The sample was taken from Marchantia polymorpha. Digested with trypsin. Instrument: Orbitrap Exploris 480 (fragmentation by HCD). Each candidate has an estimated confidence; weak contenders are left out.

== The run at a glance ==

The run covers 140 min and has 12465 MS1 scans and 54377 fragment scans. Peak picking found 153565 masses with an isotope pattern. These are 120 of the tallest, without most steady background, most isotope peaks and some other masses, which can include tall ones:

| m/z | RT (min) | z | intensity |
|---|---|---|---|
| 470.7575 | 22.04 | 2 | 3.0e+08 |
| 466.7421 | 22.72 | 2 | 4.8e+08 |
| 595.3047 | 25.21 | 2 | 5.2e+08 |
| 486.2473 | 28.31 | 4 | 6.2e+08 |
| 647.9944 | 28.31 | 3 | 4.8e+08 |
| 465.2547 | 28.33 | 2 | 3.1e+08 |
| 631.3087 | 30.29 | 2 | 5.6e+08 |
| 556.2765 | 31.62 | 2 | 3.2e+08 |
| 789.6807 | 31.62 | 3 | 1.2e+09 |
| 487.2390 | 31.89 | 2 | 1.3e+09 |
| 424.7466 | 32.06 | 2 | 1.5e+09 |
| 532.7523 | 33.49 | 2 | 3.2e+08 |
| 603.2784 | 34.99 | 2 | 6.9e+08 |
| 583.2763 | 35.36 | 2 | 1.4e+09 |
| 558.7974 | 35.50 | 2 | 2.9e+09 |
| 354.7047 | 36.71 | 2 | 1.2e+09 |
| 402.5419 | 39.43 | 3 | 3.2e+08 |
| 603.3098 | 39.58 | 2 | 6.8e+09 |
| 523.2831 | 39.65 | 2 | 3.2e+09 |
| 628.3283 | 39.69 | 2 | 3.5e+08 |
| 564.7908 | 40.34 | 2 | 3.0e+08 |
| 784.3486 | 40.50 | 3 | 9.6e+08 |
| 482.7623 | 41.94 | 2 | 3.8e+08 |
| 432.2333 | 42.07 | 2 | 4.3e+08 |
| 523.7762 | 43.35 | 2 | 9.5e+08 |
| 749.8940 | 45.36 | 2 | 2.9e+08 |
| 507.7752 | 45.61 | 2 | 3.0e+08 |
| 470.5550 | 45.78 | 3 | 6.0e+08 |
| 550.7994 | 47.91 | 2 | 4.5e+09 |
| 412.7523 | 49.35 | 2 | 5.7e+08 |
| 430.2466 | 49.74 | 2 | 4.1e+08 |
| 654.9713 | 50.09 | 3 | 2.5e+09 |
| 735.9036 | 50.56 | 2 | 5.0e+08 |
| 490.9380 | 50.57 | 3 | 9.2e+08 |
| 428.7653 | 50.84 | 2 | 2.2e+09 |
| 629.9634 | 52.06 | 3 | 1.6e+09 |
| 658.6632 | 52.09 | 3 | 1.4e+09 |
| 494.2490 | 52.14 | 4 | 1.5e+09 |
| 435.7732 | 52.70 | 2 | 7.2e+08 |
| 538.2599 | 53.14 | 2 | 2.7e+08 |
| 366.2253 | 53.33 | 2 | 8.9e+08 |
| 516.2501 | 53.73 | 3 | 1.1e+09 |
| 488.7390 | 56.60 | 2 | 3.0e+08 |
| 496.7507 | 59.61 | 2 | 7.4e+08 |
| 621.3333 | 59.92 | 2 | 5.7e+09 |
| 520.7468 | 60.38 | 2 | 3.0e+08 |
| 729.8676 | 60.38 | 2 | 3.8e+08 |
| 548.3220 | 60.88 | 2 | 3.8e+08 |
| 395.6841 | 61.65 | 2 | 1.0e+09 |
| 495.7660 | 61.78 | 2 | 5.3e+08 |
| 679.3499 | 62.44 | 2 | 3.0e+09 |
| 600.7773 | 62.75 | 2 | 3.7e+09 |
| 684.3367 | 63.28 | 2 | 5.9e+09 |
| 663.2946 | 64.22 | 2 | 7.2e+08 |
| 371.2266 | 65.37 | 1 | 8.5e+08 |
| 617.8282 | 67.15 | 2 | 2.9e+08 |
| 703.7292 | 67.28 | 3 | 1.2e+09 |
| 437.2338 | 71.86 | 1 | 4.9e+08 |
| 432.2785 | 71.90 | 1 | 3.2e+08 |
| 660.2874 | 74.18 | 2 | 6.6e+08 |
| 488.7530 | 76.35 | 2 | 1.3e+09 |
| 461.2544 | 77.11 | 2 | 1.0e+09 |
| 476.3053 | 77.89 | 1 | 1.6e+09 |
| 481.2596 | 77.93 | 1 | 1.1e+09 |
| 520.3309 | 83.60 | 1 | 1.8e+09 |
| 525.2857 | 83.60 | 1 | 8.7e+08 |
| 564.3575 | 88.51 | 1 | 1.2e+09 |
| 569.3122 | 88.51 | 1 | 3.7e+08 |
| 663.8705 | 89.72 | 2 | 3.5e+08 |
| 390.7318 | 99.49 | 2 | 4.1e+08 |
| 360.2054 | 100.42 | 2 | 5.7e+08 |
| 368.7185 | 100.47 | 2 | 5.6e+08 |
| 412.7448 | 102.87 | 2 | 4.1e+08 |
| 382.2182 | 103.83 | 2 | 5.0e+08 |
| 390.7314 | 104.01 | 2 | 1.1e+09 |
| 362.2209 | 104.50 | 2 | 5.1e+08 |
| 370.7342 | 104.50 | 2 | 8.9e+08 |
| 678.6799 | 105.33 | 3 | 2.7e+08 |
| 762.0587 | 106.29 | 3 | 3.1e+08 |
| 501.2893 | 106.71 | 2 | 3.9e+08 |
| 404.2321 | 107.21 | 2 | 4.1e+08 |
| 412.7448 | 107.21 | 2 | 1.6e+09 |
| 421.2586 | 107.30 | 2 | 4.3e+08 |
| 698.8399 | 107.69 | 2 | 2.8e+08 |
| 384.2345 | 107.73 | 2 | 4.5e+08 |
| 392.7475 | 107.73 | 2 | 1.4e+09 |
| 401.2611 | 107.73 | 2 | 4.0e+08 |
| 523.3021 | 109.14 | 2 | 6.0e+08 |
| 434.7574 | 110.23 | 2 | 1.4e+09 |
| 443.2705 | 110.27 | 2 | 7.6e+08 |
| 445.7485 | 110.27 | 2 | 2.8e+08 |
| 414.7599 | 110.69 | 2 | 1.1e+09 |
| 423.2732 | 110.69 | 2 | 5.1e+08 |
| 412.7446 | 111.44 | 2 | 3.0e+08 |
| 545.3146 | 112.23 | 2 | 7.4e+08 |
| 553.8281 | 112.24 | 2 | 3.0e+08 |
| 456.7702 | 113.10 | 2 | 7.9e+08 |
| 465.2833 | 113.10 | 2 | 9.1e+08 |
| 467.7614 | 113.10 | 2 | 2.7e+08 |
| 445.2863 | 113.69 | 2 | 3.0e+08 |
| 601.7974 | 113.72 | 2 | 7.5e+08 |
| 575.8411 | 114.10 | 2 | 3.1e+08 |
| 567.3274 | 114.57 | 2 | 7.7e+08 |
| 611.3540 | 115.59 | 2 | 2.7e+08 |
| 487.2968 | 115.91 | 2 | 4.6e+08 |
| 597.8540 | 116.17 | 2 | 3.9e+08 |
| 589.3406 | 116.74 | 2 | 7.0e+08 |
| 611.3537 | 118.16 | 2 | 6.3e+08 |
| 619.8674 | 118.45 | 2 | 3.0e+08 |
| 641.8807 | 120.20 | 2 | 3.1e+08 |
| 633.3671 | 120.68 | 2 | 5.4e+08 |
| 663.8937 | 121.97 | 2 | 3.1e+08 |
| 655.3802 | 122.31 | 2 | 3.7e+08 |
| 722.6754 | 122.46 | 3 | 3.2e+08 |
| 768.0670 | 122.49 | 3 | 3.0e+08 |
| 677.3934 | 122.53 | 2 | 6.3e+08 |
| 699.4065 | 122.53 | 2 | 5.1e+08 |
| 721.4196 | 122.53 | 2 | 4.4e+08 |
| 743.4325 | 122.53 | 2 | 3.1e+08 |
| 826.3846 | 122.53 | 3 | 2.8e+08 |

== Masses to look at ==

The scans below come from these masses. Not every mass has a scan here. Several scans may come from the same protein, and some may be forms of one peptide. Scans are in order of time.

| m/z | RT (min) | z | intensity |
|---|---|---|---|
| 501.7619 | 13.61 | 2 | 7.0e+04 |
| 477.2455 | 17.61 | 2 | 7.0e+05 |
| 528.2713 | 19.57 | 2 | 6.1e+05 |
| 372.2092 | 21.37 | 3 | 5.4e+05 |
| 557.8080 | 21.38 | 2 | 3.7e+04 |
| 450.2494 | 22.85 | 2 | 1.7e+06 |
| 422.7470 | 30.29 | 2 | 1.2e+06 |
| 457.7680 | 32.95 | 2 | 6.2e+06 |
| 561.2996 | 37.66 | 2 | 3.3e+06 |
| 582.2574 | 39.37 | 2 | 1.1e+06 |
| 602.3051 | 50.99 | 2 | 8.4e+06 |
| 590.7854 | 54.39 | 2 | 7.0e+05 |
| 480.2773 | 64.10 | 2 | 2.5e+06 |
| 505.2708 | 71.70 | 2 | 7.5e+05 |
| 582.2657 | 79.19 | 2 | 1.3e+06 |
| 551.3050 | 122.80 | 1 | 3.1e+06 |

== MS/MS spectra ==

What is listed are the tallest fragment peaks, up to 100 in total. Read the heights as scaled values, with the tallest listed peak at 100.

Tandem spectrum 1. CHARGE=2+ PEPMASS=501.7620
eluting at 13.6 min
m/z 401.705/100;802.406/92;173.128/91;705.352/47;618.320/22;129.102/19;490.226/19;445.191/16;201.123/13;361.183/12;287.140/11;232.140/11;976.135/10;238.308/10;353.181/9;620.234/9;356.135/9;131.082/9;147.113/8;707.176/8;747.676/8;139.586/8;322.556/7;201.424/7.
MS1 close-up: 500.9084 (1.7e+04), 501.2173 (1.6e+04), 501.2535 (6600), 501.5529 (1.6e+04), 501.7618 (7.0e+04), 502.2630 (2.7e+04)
What each peak is: 232.140 = y2 +GR; 361.183 = y3 +E; 490.226 = y4 +E; 618.320 = y5 +K; 705.352 = y6 +S; 353.181 = y6(2+); 802.406 = y7 +P; 401.705 = y7(2+); 201.123 = b2 +SI; 173.128 = a2
Sequence: SIPSKEEGR
Confidence: 98%
Next best: none

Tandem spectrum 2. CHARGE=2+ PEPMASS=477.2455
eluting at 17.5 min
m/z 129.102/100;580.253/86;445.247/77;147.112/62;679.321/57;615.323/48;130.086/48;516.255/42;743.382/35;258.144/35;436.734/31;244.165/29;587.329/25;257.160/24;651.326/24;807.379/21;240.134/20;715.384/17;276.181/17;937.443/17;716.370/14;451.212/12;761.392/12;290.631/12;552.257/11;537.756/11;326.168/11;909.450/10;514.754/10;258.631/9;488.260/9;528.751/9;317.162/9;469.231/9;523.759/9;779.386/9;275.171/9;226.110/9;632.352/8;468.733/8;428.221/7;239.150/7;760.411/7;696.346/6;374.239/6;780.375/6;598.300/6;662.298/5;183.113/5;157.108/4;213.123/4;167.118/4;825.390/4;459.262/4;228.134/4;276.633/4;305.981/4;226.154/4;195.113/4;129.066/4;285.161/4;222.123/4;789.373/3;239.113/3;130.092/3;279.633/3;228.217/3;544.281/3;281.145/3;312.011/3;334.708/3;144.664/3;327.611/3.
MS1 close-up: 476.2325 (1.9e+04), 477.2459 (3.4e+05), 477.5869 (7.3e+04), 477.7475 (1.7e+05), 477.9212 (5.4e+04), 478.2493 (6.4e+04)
What each peak is: 147.112 = y1 +K; 275.171 = y2 +Q; 374.239 = y3 +V; 451.212 = b3 +RFM[Oxidation]; 580.253 = b4 +E; 290.631 = b4(2+); 679.321 = b5 +V; 807.379 = b6 +Q; 129.102 = y1-H2O; 130.086 = y1-NH3; 257.160 = y2-H2O; 258.144 = y2-NH3; 516.255 = b4-CH4SO; 615.323 = b5-CH4SO; 662.298 = b5-NH3; 743.382 = b6-CH4SO; 789.373 = b6-H2O; 276.181 = a2; 552.257 = a4; 651.326 = a5; 779.386 = a6; 445.247 = precursor-CH4SO(2+); 468.733 = precursor-NH3(2+); 469.231 = precursor-NH3(2+) isotope
Sequence: RFM[Oxidation]EVQK
Confidence: 95%
Next best: none

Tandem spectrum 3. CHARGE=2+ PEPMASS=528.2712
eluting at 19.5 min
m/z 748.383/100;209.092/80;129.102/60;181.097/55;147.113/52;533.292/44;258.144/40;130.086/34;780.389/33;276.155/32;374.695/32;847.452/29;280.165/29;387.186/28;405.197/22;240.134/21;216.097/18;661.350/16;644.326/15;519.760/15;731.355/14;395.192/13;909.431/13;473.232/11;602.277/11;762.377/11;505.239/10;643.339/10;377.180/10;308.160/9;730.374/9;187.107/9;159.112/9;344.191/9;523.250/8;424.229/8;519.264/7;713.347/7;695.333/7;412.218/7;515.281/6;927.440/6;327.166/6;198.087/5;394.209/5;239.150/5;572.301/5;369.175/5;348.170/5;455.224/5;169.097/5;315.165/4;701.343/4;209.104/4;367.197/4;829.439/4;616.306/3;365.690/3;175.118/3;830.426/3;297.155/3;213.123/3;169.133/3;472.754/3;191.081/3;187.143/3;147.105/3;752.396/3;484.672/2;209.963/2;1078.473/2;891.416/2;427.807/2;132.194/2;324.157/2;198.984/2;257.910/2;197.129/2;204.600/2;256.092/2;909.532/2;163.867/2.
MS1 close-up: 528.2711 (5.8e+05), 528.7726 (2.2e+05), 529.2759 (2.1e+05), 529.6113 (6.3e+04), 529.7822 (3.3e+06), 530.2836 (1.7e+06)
What each peak is: 147.113 = y1 +K; 276.155 = y2 +E; 405.197 = y3 +E; 533.292 = y4 +K; 661.350 = y5 +Q; 748.383 = y6 +S; 374.695 = y6(2+); 847.452 = y7 +V; 424.229 = y7(2+); 472.754 = y8(2+) +P; 209.092 = b2 +[Gln->pyro-Glu]-QP; 308.160 = b3 +V; 395.192 = b4 +S; 523.250 = b5 +Q; 780.389 = b7 +KE; 909.431 = b8 +E; 129.102 = y1-H2O; 130.086 = y1-NH3; 258.144 = y2-H2O; 387.186 = y3-H2O; 515.281 = y4-H2O; 643.339 = y5-H2O; 644.326 = y5-NH3; 730.374 = y6-H2O; 731.355 = y6-NH3; 365.690 = y6-H2O(2+); 829.439 = y7-H2O; 830.426 = y7-NH3; 191.081 = b2-H2O; 377.180 = b4-H2O; 505.239 = b5-H2O; 762.377 = b7-H2O; 891.416 = b8-H2O; 181.097 = a2; 280.165 = a3; 367.197 = a4; 752.396 = a7; 519.264 = precursor-H2O(2+); 519.760 = precursor-NH3(2+); 159.112 = VS-CO internal; 169.097 = VS-H2O internal; 169.133 = PV-CO internal; 187.107 = VS internal; 197.129 = PV internal; 198.087 = SQ-H2O internal; 216.097 = SQ internal; 297.155 = VSQ-H2O internal; 315.165 = VSQ internal; 344.191 = SQK internal; 412.218 = PVSQ internal; 473.232 = SQKE internal
Sequence: [Gln->pyro-Glu]-QPVSQKEEK
Confidence: 99%
Next best: none

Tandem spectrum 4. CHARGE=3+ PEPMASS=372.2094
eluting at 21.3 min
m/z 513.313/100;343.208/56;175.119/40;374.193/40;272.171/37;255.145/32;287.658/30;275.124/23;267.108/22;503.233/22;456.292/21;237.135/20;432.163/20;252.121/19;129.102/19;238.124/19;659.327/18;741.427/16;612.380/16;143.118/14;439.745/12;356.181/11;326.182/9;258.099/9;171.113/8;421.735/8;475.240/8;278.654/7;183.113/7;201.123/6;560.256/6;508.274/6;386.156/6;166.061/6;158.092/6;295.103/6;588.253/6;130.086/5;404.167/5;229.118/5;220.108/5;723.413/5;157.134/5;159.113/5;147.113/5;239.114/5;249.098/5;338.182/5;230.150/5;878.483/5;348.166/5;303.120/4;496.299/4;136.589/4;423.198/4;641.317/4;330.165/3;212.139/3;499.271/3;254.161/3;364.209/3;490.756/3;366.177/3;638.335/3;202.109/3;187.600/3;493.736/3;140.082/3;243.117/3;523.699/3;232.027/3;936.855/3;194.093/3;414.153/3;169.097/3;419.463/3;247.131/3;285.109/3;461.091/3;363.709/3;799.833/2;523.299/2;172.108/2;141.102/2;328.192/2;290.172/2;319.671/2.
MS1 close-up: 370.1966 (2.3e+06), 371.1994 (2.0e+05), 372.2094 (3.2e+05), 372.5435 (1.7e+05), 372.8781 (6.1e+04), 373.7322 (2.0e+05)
What each peak is: 175.119 = y1 +R; 272.171 = y2 +P; 136.589 = y2(2+); 343.208 = y3 +A; 172.108 = y3(2+); 456.292 = y4 +L; 513.313 = y5 +G; 612.380 = y6 +V; 741.427 = y7 +E; 878.483 = y8 +H; 439.745 = y8(2+); 508.274 = y9(2+) +H; 237.135 = b2 +VH; 374.193 = b3 +H; 187.600 = b3(2+); 503.233 = b4 +E; 252.121 = b4(2+); 659.327 = b6 +VG; 330.165 = b6(2+); 158.092 = y1-NH3; 254.161 = y2-H2O; 255.145 = y2-NH3; 326.182 = y3-NH3; 723.413 = y7-H2O; 499.271 = y9-H2O(2+); 356.181 = b3-H2O; 243.117 = b4-H2O(2+); 641.317 = b6-H2O; 475.240 = a4; 141.102 = AP-CO internal; 143.118 = GL-CO internal; 169.097 = AP internal; 171.113 = GL internal; 201.123 = EV-CO internal; 229.118 = EV internal; 239.114 = HE-CO internal; 247.131 = HH-CO internal; 249.098 = HE-H2O internal; 267.108 = HE internal; 275.124 = HH internal; 348.166 = HEV-H2O internal; 366.177 = HEV internal; 386.156 = HHE-H2O internal; 404.167 = HHE internal; 423.198 = HEVG internal
Sequence: VHHEVGLAPR
Confidence: 99%
Next best: none

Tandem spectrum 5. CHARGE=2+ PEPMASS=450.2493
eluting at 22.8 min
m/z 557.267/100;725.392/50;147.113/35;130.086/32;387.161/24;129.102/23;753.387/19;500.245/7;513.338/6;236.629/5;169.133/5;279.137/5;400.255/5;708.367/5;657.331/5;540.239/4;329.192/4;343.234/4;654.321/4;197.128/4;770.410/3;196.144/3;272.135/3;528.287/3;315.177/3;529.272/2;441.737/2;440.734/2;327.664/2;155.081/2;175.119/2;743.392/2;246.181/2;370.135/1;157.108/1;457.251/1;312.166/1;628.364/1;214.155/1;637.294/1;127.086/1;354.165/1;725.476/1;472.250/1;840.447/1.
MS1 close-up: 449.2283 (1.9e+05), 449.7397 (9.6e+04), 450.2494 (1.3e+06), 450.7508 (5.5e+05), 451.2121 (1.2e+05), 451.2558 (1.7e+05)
What each peak is: 147.113 = y1 +K; 246.181 = y2 +V; 343.234 = y3 +P; 400.255 = y4 +G; 513.338 = y5 +I; 628.364 = y6 +D; 743.392 = y7 +D; 272.135 = b2 +RD; 387.161 = b3 +D; 500.245 = b4 +I; 557.267 = b5 +G; 279.137 = b5(2+); 654.321 = b6 +P; 327.664 = b6(2+); 753.387 = b7 +V; 129.102 = y1-H2O; 130.086 = y1-NH3; 370.135 = b3-NH3; 540.239 = b5-NH3; 637.294 = b6-NH3; 472.250 = a4; 529.272 = a5; 725.392 = a7; 441.737 = precursor-NH3(2+); 127.086 = GP-CO internal; 155.081 = GP internal; 169.133 = PV-CO internal; 197.128 = PV internal
Sequence: RDDIGPVK
Confidence: 99%
Next best: none

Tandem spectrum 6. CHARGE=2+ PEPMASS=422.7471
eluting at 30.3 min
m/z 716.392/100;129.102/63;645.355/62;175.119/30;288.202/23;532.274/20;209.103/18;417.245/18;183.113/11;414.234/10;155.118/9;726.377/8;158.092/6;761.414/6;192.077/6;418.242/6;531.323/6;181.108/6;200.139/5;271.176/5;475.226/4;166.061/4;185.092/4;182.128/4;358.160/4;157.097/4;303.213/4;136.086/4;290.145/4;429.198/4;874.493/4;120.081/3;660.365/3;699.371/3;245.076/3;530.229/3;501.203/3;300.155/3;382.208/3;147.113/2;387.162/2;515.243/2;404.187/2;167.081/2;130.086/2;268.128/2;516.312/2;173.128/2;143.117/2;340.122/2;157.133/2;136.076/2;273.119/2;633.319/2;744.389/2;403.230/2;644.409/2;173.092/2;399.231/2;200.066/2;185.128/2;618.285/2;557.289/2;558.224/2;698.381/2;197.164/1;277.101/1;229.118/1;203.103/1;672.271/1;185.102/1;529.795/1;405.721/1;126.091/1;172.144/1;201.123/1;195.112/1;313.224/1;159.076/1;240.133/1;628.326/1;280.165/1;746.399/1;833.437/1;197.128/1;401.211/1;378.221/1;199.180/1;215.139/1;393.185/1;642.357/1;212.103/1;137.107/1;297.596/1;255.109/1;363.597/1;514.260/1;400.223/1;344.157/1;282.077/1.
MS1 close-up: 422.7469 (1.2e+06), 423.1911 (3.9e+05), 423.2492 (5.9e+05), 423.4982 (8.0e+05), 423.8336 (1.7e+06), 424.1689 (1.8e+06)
What each peak is: 175.119 = y1 +R; 288.202 = y2 +L; 417.245 = y3 +E; 532.274 = y4 +D; 645.355 = y5 +L; 716.392 = y6 +A; 200.139 = b2 +KA; 313.224 = b3 +L; 557.289 = b5 +DE; 158.092 = y1-NH3; 271.176 = y2-NH3; 399.231 = y3-H2O; 514.260 = y4-H2O; 515.243 = y4-NH3; 628.326 = y5-NH3; 698.381 = y6-H2O; 699.371 = y6-NH3; 182.128 = b2-H2O; 183.113 = b2-NH3; 172.144 = a2; 414.234 = precursor-NH3(2+); 157.133 = AL-CO internal; 185.128 = AL internal; 201.123 = LD-CO internal; 229.118 = LD internal; 245.076 = DE internal; 300.155 = ALD internal; 358.160 = LDE internal; 429.198 = ALDE internal
Sequence: KALDELR
Confidence: 99%
Next best: none

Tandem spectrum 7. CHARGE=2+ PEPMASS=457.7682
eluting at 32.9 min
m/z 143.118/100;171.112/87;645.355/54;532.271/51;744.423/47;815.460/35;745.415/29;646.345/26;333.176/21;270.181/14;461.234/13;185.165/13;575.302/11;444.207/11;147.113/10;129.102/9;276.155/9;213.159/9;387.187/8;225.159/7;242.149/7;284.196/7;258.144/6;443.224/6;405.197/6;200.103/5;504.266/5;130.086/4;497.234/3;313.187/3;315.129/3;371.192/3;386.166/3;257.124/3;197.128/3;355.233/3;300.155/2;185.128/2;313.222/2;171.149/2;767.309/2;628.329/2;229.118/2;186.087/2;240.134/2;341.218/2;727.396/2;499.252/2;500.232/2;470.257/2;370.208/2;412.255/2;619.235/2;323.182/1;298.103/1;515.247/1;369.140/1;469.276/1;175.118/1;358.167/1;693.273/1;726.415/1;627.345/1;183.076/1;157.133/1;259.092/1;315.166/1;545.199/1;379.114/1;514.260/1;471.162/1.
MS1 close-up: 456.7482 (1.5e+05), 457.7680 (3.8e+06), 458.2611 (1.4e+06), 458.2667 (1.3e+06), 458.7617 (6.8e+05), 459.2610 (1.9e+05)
What each peak is: 147.113 = y1 +K; 276.155 = y2 +E; 333.176 = y3 +G; 461.234 = y4 +Q; 532.271 = y5 +A; 645.355 = y6 +L; 323.182 = y6(2+); 744.423 = y7 +V; 815.460 = y8 +A; 171.112 = b2 +VA; 270.181 = b3 +V; 129.102 = y1-H2O; 130.086 = y1-NH3; 258.144 = y2-H2O; 315.166 = y3-H2O; 443.224 = y4-H2O; 444.207 = y4-NH3; 514.260 = y5-H2O; 515.247 = y5-NH3; 627.345 = y6-H2O; 628.329 = y6-NH3; 726.415 = y7-H2O; 727.396 = y7-NH3; 143.118 = a2; 157.133 = LA-CO internal; 185.128 = LA internal; 185.165 = VL-CO internal; 186.087 = QG internal; 200.103 = AQ internal; 213.159 = VL internal; 257.124 = AQG internal; 284.196 = AVL internal; 313.187 = LAQ internal; 315.129 = QGE internal; 355.233 = AVLA internal; 370.208 = LAQG internal; 386.166 = AQGE internal; 412.255 = VLAQ internal
Sequence: VAVLAQGEK
Confidence: 99%
Next best: none

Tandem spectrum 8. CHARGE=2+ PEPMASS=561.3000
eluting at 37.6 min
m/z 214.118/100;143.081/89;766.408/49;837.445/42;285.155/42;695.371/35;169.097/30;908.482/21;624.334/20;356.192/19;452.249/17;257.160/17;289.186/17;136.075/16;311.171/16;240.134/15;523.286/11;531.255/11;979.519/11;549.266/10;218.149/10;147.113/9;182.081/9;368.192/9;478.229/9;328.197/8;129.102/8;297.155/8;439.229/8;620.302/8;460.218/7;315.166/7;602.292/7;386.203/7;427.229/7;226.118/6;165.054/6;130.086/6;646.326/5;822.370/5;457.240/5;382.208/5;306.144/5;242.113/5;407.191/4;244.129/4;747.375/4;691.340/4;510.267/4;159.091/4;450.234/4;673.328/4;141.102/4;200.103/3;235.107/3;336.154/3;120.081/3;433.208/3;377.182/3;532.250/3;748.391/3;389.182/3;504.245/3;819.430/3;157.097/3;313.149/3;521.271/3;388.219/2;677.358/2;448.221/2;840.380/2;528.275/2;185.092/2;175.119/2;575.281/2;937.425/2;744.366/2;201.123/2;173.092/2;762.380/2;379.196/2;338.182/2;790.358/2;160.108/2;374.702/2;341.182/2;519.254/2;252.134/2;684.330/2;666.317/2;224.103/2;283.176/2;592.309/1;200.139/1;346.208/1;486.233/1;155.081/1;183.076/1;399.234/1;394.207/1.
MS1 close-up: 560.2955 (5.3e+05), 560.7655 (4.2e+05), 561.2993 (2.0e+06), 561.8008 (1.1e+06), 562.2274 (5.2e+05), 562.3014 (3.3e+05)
What each peak is: 147.113 = y1 +K; 218.149 = y2 +A; 289.186 = y3 +A; 452.249 = y4 +Y; 523.286 = y5 +A; 624.334 = y6 +T; 695.371 = y7 +A; 766.408 = y8 +A; 837.445 = y9 +A; 908.482 = y10 +A; 979.519 = y11 +A; 143.081 = b2 +AA; 214.118 = b3 +A; 285.155 = b4 +A; 356.192 = b5 +A; 427.229 = b6 +A; 129.102 = y1-H2O; 130.086 = y1-NH3; 200.139 = y2-H2O; 201.123 = y2-NH3; 677.358 = y7-H2O; 748.391 = y8-H2O; 374.702 = y8-H2O(2+); 819.430 = y9-H2O; 338.182 = b5-H2O; 257.160 = a4; 328.197 = a5; 399.234 = a6; 155.081 = AT-H2O internal; 173.092 = AT internal; 226.118 = AAT-H2O internal; 235.107 = AY internal; 244.129 = AAT internal; 306.144 = AYA internal; 315.166 = AAAT internal; 336.154 = TAY internal; 377.182 = AYAA internal; 407.191 = ATAY internal; 136.075 = Imm-Y
Sequence: AAAAAAATAYAAK
Confidence: 99%
Next best: none

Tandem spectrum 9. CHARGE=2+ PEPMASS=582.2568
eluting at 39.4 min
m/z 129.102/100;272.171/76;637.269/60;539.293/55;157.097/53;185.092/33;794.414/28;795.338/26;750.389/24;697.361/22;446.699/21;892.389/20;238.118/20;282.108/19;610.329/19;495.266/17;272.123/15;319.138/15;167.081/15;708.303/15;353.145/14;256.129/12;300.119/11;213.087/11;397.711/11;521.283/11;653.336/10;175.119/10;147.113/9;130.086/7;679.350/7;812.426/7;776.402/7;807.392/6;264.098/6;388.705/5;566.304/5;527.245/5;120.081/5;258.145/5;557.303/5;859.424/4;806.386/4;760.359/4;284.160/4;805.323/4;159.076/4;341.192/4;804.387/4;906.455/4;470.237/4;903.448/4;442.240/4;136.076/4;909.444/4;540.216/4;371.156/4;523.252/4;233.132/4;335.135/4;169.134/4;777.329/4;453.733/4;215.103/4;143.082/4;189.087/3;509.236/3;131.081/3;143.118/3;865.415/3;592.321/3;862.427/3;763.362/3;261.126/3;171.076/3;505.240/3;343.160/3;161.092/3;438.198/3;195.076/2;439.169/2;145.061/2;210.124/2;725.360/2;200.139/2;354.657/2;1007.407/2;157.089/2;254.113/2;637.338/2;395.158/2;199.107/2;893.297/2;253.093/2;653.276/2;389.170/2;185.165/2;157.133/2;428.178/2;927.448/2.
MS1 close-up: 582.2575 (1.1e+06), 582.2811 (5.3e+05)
What each peak is: 175.119 = y1 +R; 272.171 = y2 +P; 439.169 = y3 +S[Phospho]; 540.216 = y4 +T; 637.269 = y5 +P; 319.138 = y5(2+); 708.303 = y6 +A; 354.657 = y6(2+); 795.338 = y7 +S; 892.389 = y8 +P; 446.699 = y8(2+); 157.097 = b2 +GV; 272.123 = b3 +D; 527.245 = b6 +PSA; 341.192 = y3-H3PO4; 442.240 = y4-H3PO4; 539.293 = y5-H3PO4; 610.329 = y6-H3PO4; 697.361 = y7-H3PO4; 777.329 = y7-H2O; 389.170 = y7-H2O(2+); 794.414 = y8-H3PO4; 397.711 = y8-H3PO4(2+); 909.444 = y9-H3PO4; 254.113 = b3-H2O; 438.198 = b5-H2O; 509.236 = b6-H2O; 129.102 = a2; 131.081 = SA-CO internal; 159.076 = SA internal; 167.081 = PS-H2O internal; 185.092 = PS internal; 199.107 = PT internal; 213.087 = DP internal; 215.103 = VD internal; 238.118 = PSA-H2O internal; 256.129 = PSA internal; 282.108 = DPS-H2O internal; 300.119 = DPS internal; 371.156 = DPSA internal
Sequence: GVDPSAPTS[Phospho]PR
Confidence: 99%
Next best: none

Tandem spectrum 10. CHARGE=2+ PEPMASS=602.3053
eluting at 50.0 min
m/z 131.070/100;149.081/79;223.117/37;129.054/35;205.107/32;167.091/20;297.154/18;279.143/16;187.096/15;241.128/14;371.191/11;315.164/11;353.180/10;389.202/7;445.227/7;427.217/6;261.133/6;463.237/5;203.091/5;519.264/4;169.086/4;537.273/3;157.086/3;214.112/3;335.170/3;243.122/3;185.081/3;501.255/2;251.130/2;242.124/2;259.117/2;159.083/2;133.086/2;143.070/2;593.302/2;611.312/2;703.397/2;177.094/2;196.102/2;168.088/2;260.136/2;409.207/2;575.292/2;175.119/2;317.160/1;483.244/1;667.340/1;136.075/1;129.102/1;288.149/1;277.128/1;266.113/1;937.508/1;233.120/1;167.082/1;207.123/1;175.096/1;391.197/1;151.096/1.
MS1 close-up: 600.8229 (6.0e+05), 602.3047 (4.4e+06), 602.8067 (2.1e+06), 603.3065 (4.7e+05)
What each peak is: none made
Sequence: no reliable match

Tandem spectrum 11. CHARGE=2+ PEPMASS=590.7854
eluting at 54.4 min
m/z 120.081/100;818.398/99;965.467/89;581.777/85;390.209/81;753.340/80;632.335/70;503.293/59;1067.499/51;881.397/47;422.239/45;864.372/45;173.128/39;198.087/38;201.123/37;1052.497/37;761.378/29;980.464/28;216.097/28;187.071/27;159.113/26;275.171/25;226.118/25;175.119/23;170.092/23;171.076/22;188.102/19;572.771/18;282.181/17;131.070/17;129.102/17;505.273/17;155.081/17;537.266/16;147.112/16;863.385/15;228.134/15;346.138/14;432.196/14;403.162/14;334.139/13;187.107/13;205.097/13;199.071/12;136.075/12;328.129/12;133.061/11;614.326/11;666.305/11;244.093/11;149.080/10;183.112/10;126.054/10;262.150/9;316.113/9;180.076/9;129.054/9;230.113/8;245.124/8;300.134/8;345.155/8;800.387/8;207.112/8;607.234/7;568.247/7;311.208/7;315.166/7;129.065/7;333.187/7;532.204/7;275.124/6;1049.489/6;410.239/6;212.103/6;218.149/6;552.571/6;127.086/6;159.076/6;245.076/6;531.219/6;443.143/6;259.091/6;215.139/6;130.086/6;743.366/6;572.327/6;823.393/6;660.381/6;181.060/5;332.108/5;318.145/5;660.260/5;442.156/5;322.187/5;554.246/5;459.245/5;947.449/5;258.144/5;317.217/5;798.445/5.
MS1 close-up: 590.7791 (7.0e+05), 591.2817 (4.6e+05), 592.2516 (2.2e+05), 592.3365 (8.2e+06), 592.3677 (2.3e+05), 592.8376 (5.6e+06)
What each peak is: 175.119 = y1 +R; 262.150 = y2 +S; 333.187 = y3 +A; 390.209 = y4 +G; 503.293 = y5 +I; 632.335 = y6 +E; 761.378 = y7 +E; 818.398 = y8 +G; 965.467 = y9 +F; 1052.497 = y10 +S; 216.097 = b2 +QS; 245.124 = y2-NH3; 614.326 = y6-H2O; 743.366 = y7-H2O; 800.387 = y8-H2O; 947.449 = y9-H2O; 198.087 = b2-H2O; 199.071 = b2-NH3; 345.155 = b3-H2O; 346.138 = b3-NH3; 403.162 = b4-NH3; 531.219 = b5-H2O; 532.204 = b5-NH3; 660.260 = b6-H2O; 188.102 = a2; 581.777 = precursor-H2O(2+); 129.065 = GA internal; 159.076 = AS internal; 187.071 = GE internal; 205.097 = FG internal; 259.091 = EE internal; 316.113 = GEE internal; 334.139 = FGE internal; 120.081 = Imm-F
Sequence: QSFGEEIGASR
Confidence: 90%
Next best: none

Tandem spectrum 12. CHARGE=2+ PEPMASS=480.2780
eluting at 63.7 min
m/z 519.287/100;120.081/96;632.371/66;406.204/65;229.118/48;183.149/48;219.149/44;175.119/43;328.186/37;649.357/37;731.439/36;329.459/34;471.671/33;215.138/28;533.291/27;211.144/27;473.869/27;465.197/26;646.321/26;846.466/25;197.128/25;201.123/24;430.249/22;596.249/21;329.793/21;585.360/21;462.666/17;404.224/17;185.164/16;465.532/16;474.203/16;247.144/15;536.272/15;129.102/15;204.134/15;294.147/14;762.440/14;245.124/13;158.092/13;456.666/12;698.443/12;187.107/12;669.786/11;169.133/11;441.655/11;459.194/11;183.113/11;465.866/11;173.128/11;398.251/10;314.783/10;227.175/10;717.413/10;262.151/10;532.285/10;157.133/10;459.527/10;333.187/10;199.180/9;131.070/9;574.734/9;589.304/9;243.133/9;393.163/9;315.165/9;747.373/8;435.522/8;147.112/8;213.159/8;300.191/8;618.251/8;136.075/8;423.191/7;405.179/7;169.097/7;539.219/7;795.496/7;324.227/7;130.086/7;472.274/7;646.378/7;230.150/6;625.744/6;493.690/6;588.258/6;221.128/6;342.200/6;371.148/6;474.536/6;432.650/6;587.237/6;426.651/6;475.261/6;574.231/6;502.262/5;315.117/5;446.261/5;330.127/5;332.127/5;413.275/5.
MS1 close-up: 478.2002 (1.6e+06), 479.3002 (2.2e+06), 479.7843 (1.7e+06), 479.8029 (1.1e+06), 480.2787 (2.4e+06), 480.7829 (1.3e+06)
What each peak is: 175.119 = y1 +R; 262.151 = y2 +S; 406.204 = y4 +GS; 519.287 = y5 +L; 632.371 = y6 +I; 731.439 = y7 +V; 846.466 = y8 +D; 229.118 = b2 +LD; 328.186 = b3 +V; 158.092 = y1-NH3; 245.124 = y2-NH3; 502.262 = y5-NH3; 201.123 = a2; 300.191 = a3
Sequence: LDVILGSSR
Confidence: 99%
Next best: none

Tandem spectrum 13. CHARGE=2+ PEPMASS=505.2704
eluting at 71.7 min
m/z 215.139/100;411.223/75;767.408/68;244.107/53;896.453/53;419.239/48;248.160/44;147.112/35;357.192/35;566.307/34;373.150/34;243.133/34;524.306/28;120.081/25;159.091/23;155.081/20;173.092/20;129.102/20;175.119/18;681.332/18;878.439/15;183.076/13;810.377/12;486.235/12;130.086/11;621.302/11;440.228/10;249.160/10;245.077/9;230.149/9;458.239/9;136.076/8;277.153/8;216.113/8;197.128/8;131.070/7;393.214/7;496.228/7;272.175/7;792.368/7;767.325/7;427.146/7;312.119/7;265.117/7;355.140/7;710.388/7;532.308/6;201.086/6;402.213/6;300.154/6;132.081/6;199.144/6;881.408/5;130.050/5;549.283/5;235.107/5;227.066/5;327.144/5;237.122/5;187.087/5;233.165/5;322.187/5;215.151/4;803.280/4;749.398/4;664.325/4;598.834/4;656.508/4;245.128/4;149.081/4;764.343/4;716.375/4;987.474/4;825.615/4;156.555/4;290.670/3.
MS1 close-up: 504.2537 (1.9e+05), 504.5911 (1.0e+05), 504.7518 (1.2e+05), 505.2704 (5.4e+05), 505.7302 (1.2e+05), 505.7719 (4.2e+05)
What each peak is: 147.112 = y1 +K; 248.160 = y2 +T; 411.223 = y3 +Y; 524.306 = y4 +I; 710.388 = y5 +W; 767.408 = y6 +G; 896.453 = y7 +E; 243.133 = b2 +IE; 300.154 = b3 +G; 486.235 = b4 +W; 129.102 = y1-H2O; 130.086 = y1-NH3; 230.149 = y2-H2O; 393.214 = y3-H2O; 749.398 = y6-H2O; 878.439 = y7-H2O; 215.139 = a2; 458.239 = a4; 216.113 = GW-CO internal; 237.122 = YT-CO internal; 244.107 = GW internal; 249.160 = IY-CO internal; 265.117 = YT internal; 277.153 = IY internal; 355.140 = EGW-H2O internal; 357.192 = GWI internal; 373.150 = EGW internal; 136.076 = Imm-Y; 159.091 = Imm-W
Sequence: IEGWIYTK
Confidence: 99%
Next best: none

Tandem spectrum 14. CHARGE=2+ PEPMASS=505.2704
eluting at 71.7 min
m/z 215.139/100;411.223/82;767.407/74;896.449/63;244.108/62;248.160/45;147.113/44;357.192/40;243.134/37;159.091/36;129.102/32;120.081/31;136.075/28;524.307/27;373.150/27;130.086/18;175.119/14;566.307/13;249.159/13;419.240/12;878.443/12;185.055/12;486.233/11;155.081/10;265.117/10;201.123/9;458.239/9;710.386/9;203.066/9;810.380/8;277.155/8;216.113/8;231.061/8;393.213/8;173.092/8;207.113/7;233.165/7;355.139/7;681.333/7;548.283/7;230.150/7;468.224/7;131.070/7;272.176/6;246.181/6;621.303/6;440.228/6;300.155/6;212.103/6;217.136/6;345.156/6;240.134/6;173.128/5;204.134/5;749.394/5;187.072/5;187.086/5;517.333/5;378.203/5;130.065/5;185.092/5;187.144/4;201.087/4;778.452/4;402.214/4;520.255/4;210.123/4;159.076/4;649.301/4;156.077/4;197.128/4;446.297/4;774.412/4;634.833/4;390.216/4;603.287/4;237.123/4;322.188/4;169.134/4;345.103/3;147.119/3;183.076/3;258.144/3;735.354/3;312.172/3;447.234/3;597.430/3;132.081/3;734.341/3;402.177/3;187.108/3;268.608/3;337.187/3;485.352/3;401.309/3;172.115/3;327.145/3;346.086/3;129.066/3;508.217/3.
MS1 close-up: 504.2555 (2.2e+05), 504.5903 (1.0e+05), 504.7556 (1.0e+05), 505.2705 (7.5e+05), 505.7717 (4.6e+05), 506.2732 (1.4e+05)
The same precursor as scan 13 and at about the same time. The peaks in common include scan 13's b4, y1, y2, y3, y4, y5, y6 and y7.
What each peak is: 147.113 = y1 +K; 248.160 = y2 +T; 411.223 = y3 +Y; 524.307 = y4 +I; 710.386 = y5 +W; 767.407 = y6 +G; 896.449 = y7 +E; 243.134 = b2 +IE; 300.155 = b3 +G; 486.233 = b4 +W; 129.102 = y1-H2O; 130.086 = y1-NH3; 230.150 = y2-H2O; 393.213 = y3-H2O; 749.394 = y6-H2O; 878.443 = y7-H2O; 468.224 = b4-H2O; 215.139 = a2; 458.239 = a4; 159.076 = EG-CO internal; 187.072 = EG internal; 216.113 = GW-CO internal; 237.123 = YT-CO internal; 244.108 = GW internal; 249.159 = IY-CO internal; 265.117 = YT internal; 277.155 = IY internal; 355.139 = EGW-H2O internal; 357.192 = GWI internal; 373.150 = EGW internal; 378.203 = IYT internal; 520.255 = GWIY internal; 136.075 = Imm-Y; 159.091 = Imm-W
Sequence: IEGWIYTK
Confidence: 99%
Next best: none

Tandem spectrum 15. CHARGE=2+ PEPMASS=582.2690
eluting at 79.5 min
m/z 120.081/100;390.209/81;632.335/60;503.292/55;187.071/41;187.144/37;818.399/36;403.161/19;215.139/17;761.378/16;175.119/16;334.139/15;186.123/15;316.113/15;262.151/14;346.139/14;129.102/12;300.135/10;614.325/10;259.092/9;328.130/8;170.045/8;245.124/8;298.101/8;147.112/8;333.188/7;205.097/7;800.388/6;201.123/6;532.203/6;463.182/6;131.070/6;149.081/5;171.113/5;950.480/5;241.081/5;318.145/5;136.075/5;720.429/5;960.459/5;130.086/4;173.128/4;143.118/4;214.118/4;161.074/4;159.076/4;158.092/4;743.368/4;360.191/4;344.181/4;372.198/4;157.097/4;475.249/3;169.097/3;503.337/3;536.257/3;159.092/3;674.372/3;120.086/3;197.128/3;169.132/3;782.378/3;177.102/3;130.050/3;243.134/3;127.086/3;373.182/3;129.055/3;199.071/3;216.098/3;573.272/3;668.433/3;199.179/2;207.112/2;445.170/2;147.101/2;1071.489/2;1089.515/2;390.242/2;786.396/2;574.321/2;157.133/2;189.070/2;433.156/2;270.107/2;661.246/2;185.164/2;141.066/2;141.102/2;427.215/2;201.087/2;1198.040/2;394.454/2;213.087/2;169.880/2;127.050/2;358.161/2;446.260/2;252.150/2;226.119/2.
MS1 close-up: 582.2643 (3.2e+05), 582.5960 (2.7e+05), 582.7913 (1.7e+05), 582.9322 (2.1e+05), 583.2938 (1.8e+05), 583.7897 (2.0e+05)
Against scan 11, the neutral mass is about 17.03 Da lighter. Shared peaks include that scan's y1, y2, y3, y4, y5, y6, y7 and y8. Shifted by that mass: that scan's b2 to 199.071.
What each peak is: 175.119 = y1 +R; 262.151 = y2 +S; 333.188 = y3 +A; 390.209 = y4 +G; 503.292 = y5 +I; 252.150 = y5(2+); 632.335 = y6 +E; 761.378 = y7 +E; 818.399 = y8 +G; 199.071 = b2 +[Gln->pyro-Glu]-QS; 346.139 = b3 +F; 403.161 = b4 +G; 532.203 = b5 +E; 661.246 = b6 +E; 158.092 = y1-NH3; 245.124 = y2-NH3; 372.198 = y4-H2O; 373.182 = y4-NH3; 614.325 = y6-H2O; 743.368 = y7-H2O; 800.388 = y8-H2O; 328.130 = b3-H2O; 318.145 = a3; 141.066 = AS-H2O internal; 143.118 = IG-CO internal; 159.076 = AS internal; 171.113 = IG internal; 177.102 = FG-CO internal; 187.071 = GE internal; 205.097 = FG internal; 215.139 = EI-CO internal; 216.098 = GAS internal; 241.081 = EE-H2O internal; 243.134 = EI internal; 259.092 = EE internal; 298.101 = GEE-H2O internal; 316.113 = GEE internal; 334.139 = FGE internal; 463.182 = FGEE internal; 120.081 = Imm-F
Sequence: [Gln->pyro-Glu]-QSFGEEIGASR
Confidence: 99%
Next best: none

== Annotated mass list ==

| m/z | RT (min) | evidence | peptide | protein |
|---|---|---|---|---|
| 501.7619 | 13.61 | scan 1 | SIPSKEEGR | C2 NT-type domain-containing protein (A0A176WNA3) |
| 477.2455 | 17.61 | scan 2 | RFM[Oxidation]EVQK | Ribosomal protein (A0AAF6AMK8) |
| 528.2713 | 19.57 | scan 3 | [Gln->pyro-Glu]-QPVSQKEEK | C2 NT-type domain-containing protein (A0A176WNA3) |
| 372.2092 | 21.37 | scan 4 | VHHEVGLAPR | 26S proteasome non-ATPase regulatory subunit 1 homolog (A0A176VH78) |
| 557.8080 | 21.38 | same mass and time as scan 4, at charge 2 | VHHEVGLAPR | 26S proteasome non-ATPase regulatory subunit 1 homolog (A0A176VH78) |
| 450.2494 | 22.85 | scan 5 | RDDIGPVK | C2 NT-type domain-containing protein (A0A176WNA3) |
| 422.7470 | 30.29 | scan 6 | KALDELR | C2 NT-type domain-containing protein (A0A176WNA3) |
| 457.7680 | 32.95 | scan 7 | VAVLAQGEK | Ribosomal protein (A0AAF6AMK8) |
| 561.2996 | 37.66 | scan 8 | AAAAAAATAYAAK | C2 NT-type domain-containing protein (A0A176WNA3) |
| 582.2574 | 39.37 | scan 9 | GVDPSAPTS[Phospho]PR | C2 NT-type domain-containing protein (A0A176WNA3) |
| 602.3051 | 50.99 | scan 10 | unknown | - |
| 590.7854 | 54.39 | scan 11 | QSFGEEIGASR | C2 NT-type domain-containing protein (A0A176WNA3) |
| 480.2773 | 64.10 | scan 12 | LDVILGSSR | C2 NT-type domain-containing protein (A0A176WNA3) |
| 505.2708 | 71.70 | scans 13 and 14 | IEGWIYTK | C2 NT-type domain-containing protein (A0A176WNA3) |
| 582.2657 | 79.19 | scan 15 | [Gln->pyro-Glu]-QSFGEEIGASR | C2 NT-type domain-containing protein (A0A176WNA3) |
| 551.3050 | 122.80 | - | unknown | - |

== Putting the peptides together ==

- Scans 1, 3, 5, 6, 8, 9, 11, 12, 13, 14 and 15: 9 peptides of C2 NT-type domain-containing protein (AXG93_2884s1090, A0A176WNA3). These scans cover residues 591-603, 676-684, 690-698, 718-725, 759-765, 960-967, 984-994, 1384-1392 and 1412-1422 of its 1434 residues.
- Scans 2 and 7: 2 peptides of Ribosomal protein (Mp_1g07500, A0AAF6AMK8). These scans cover residues 95-101 and 163-171 of its 325 residues.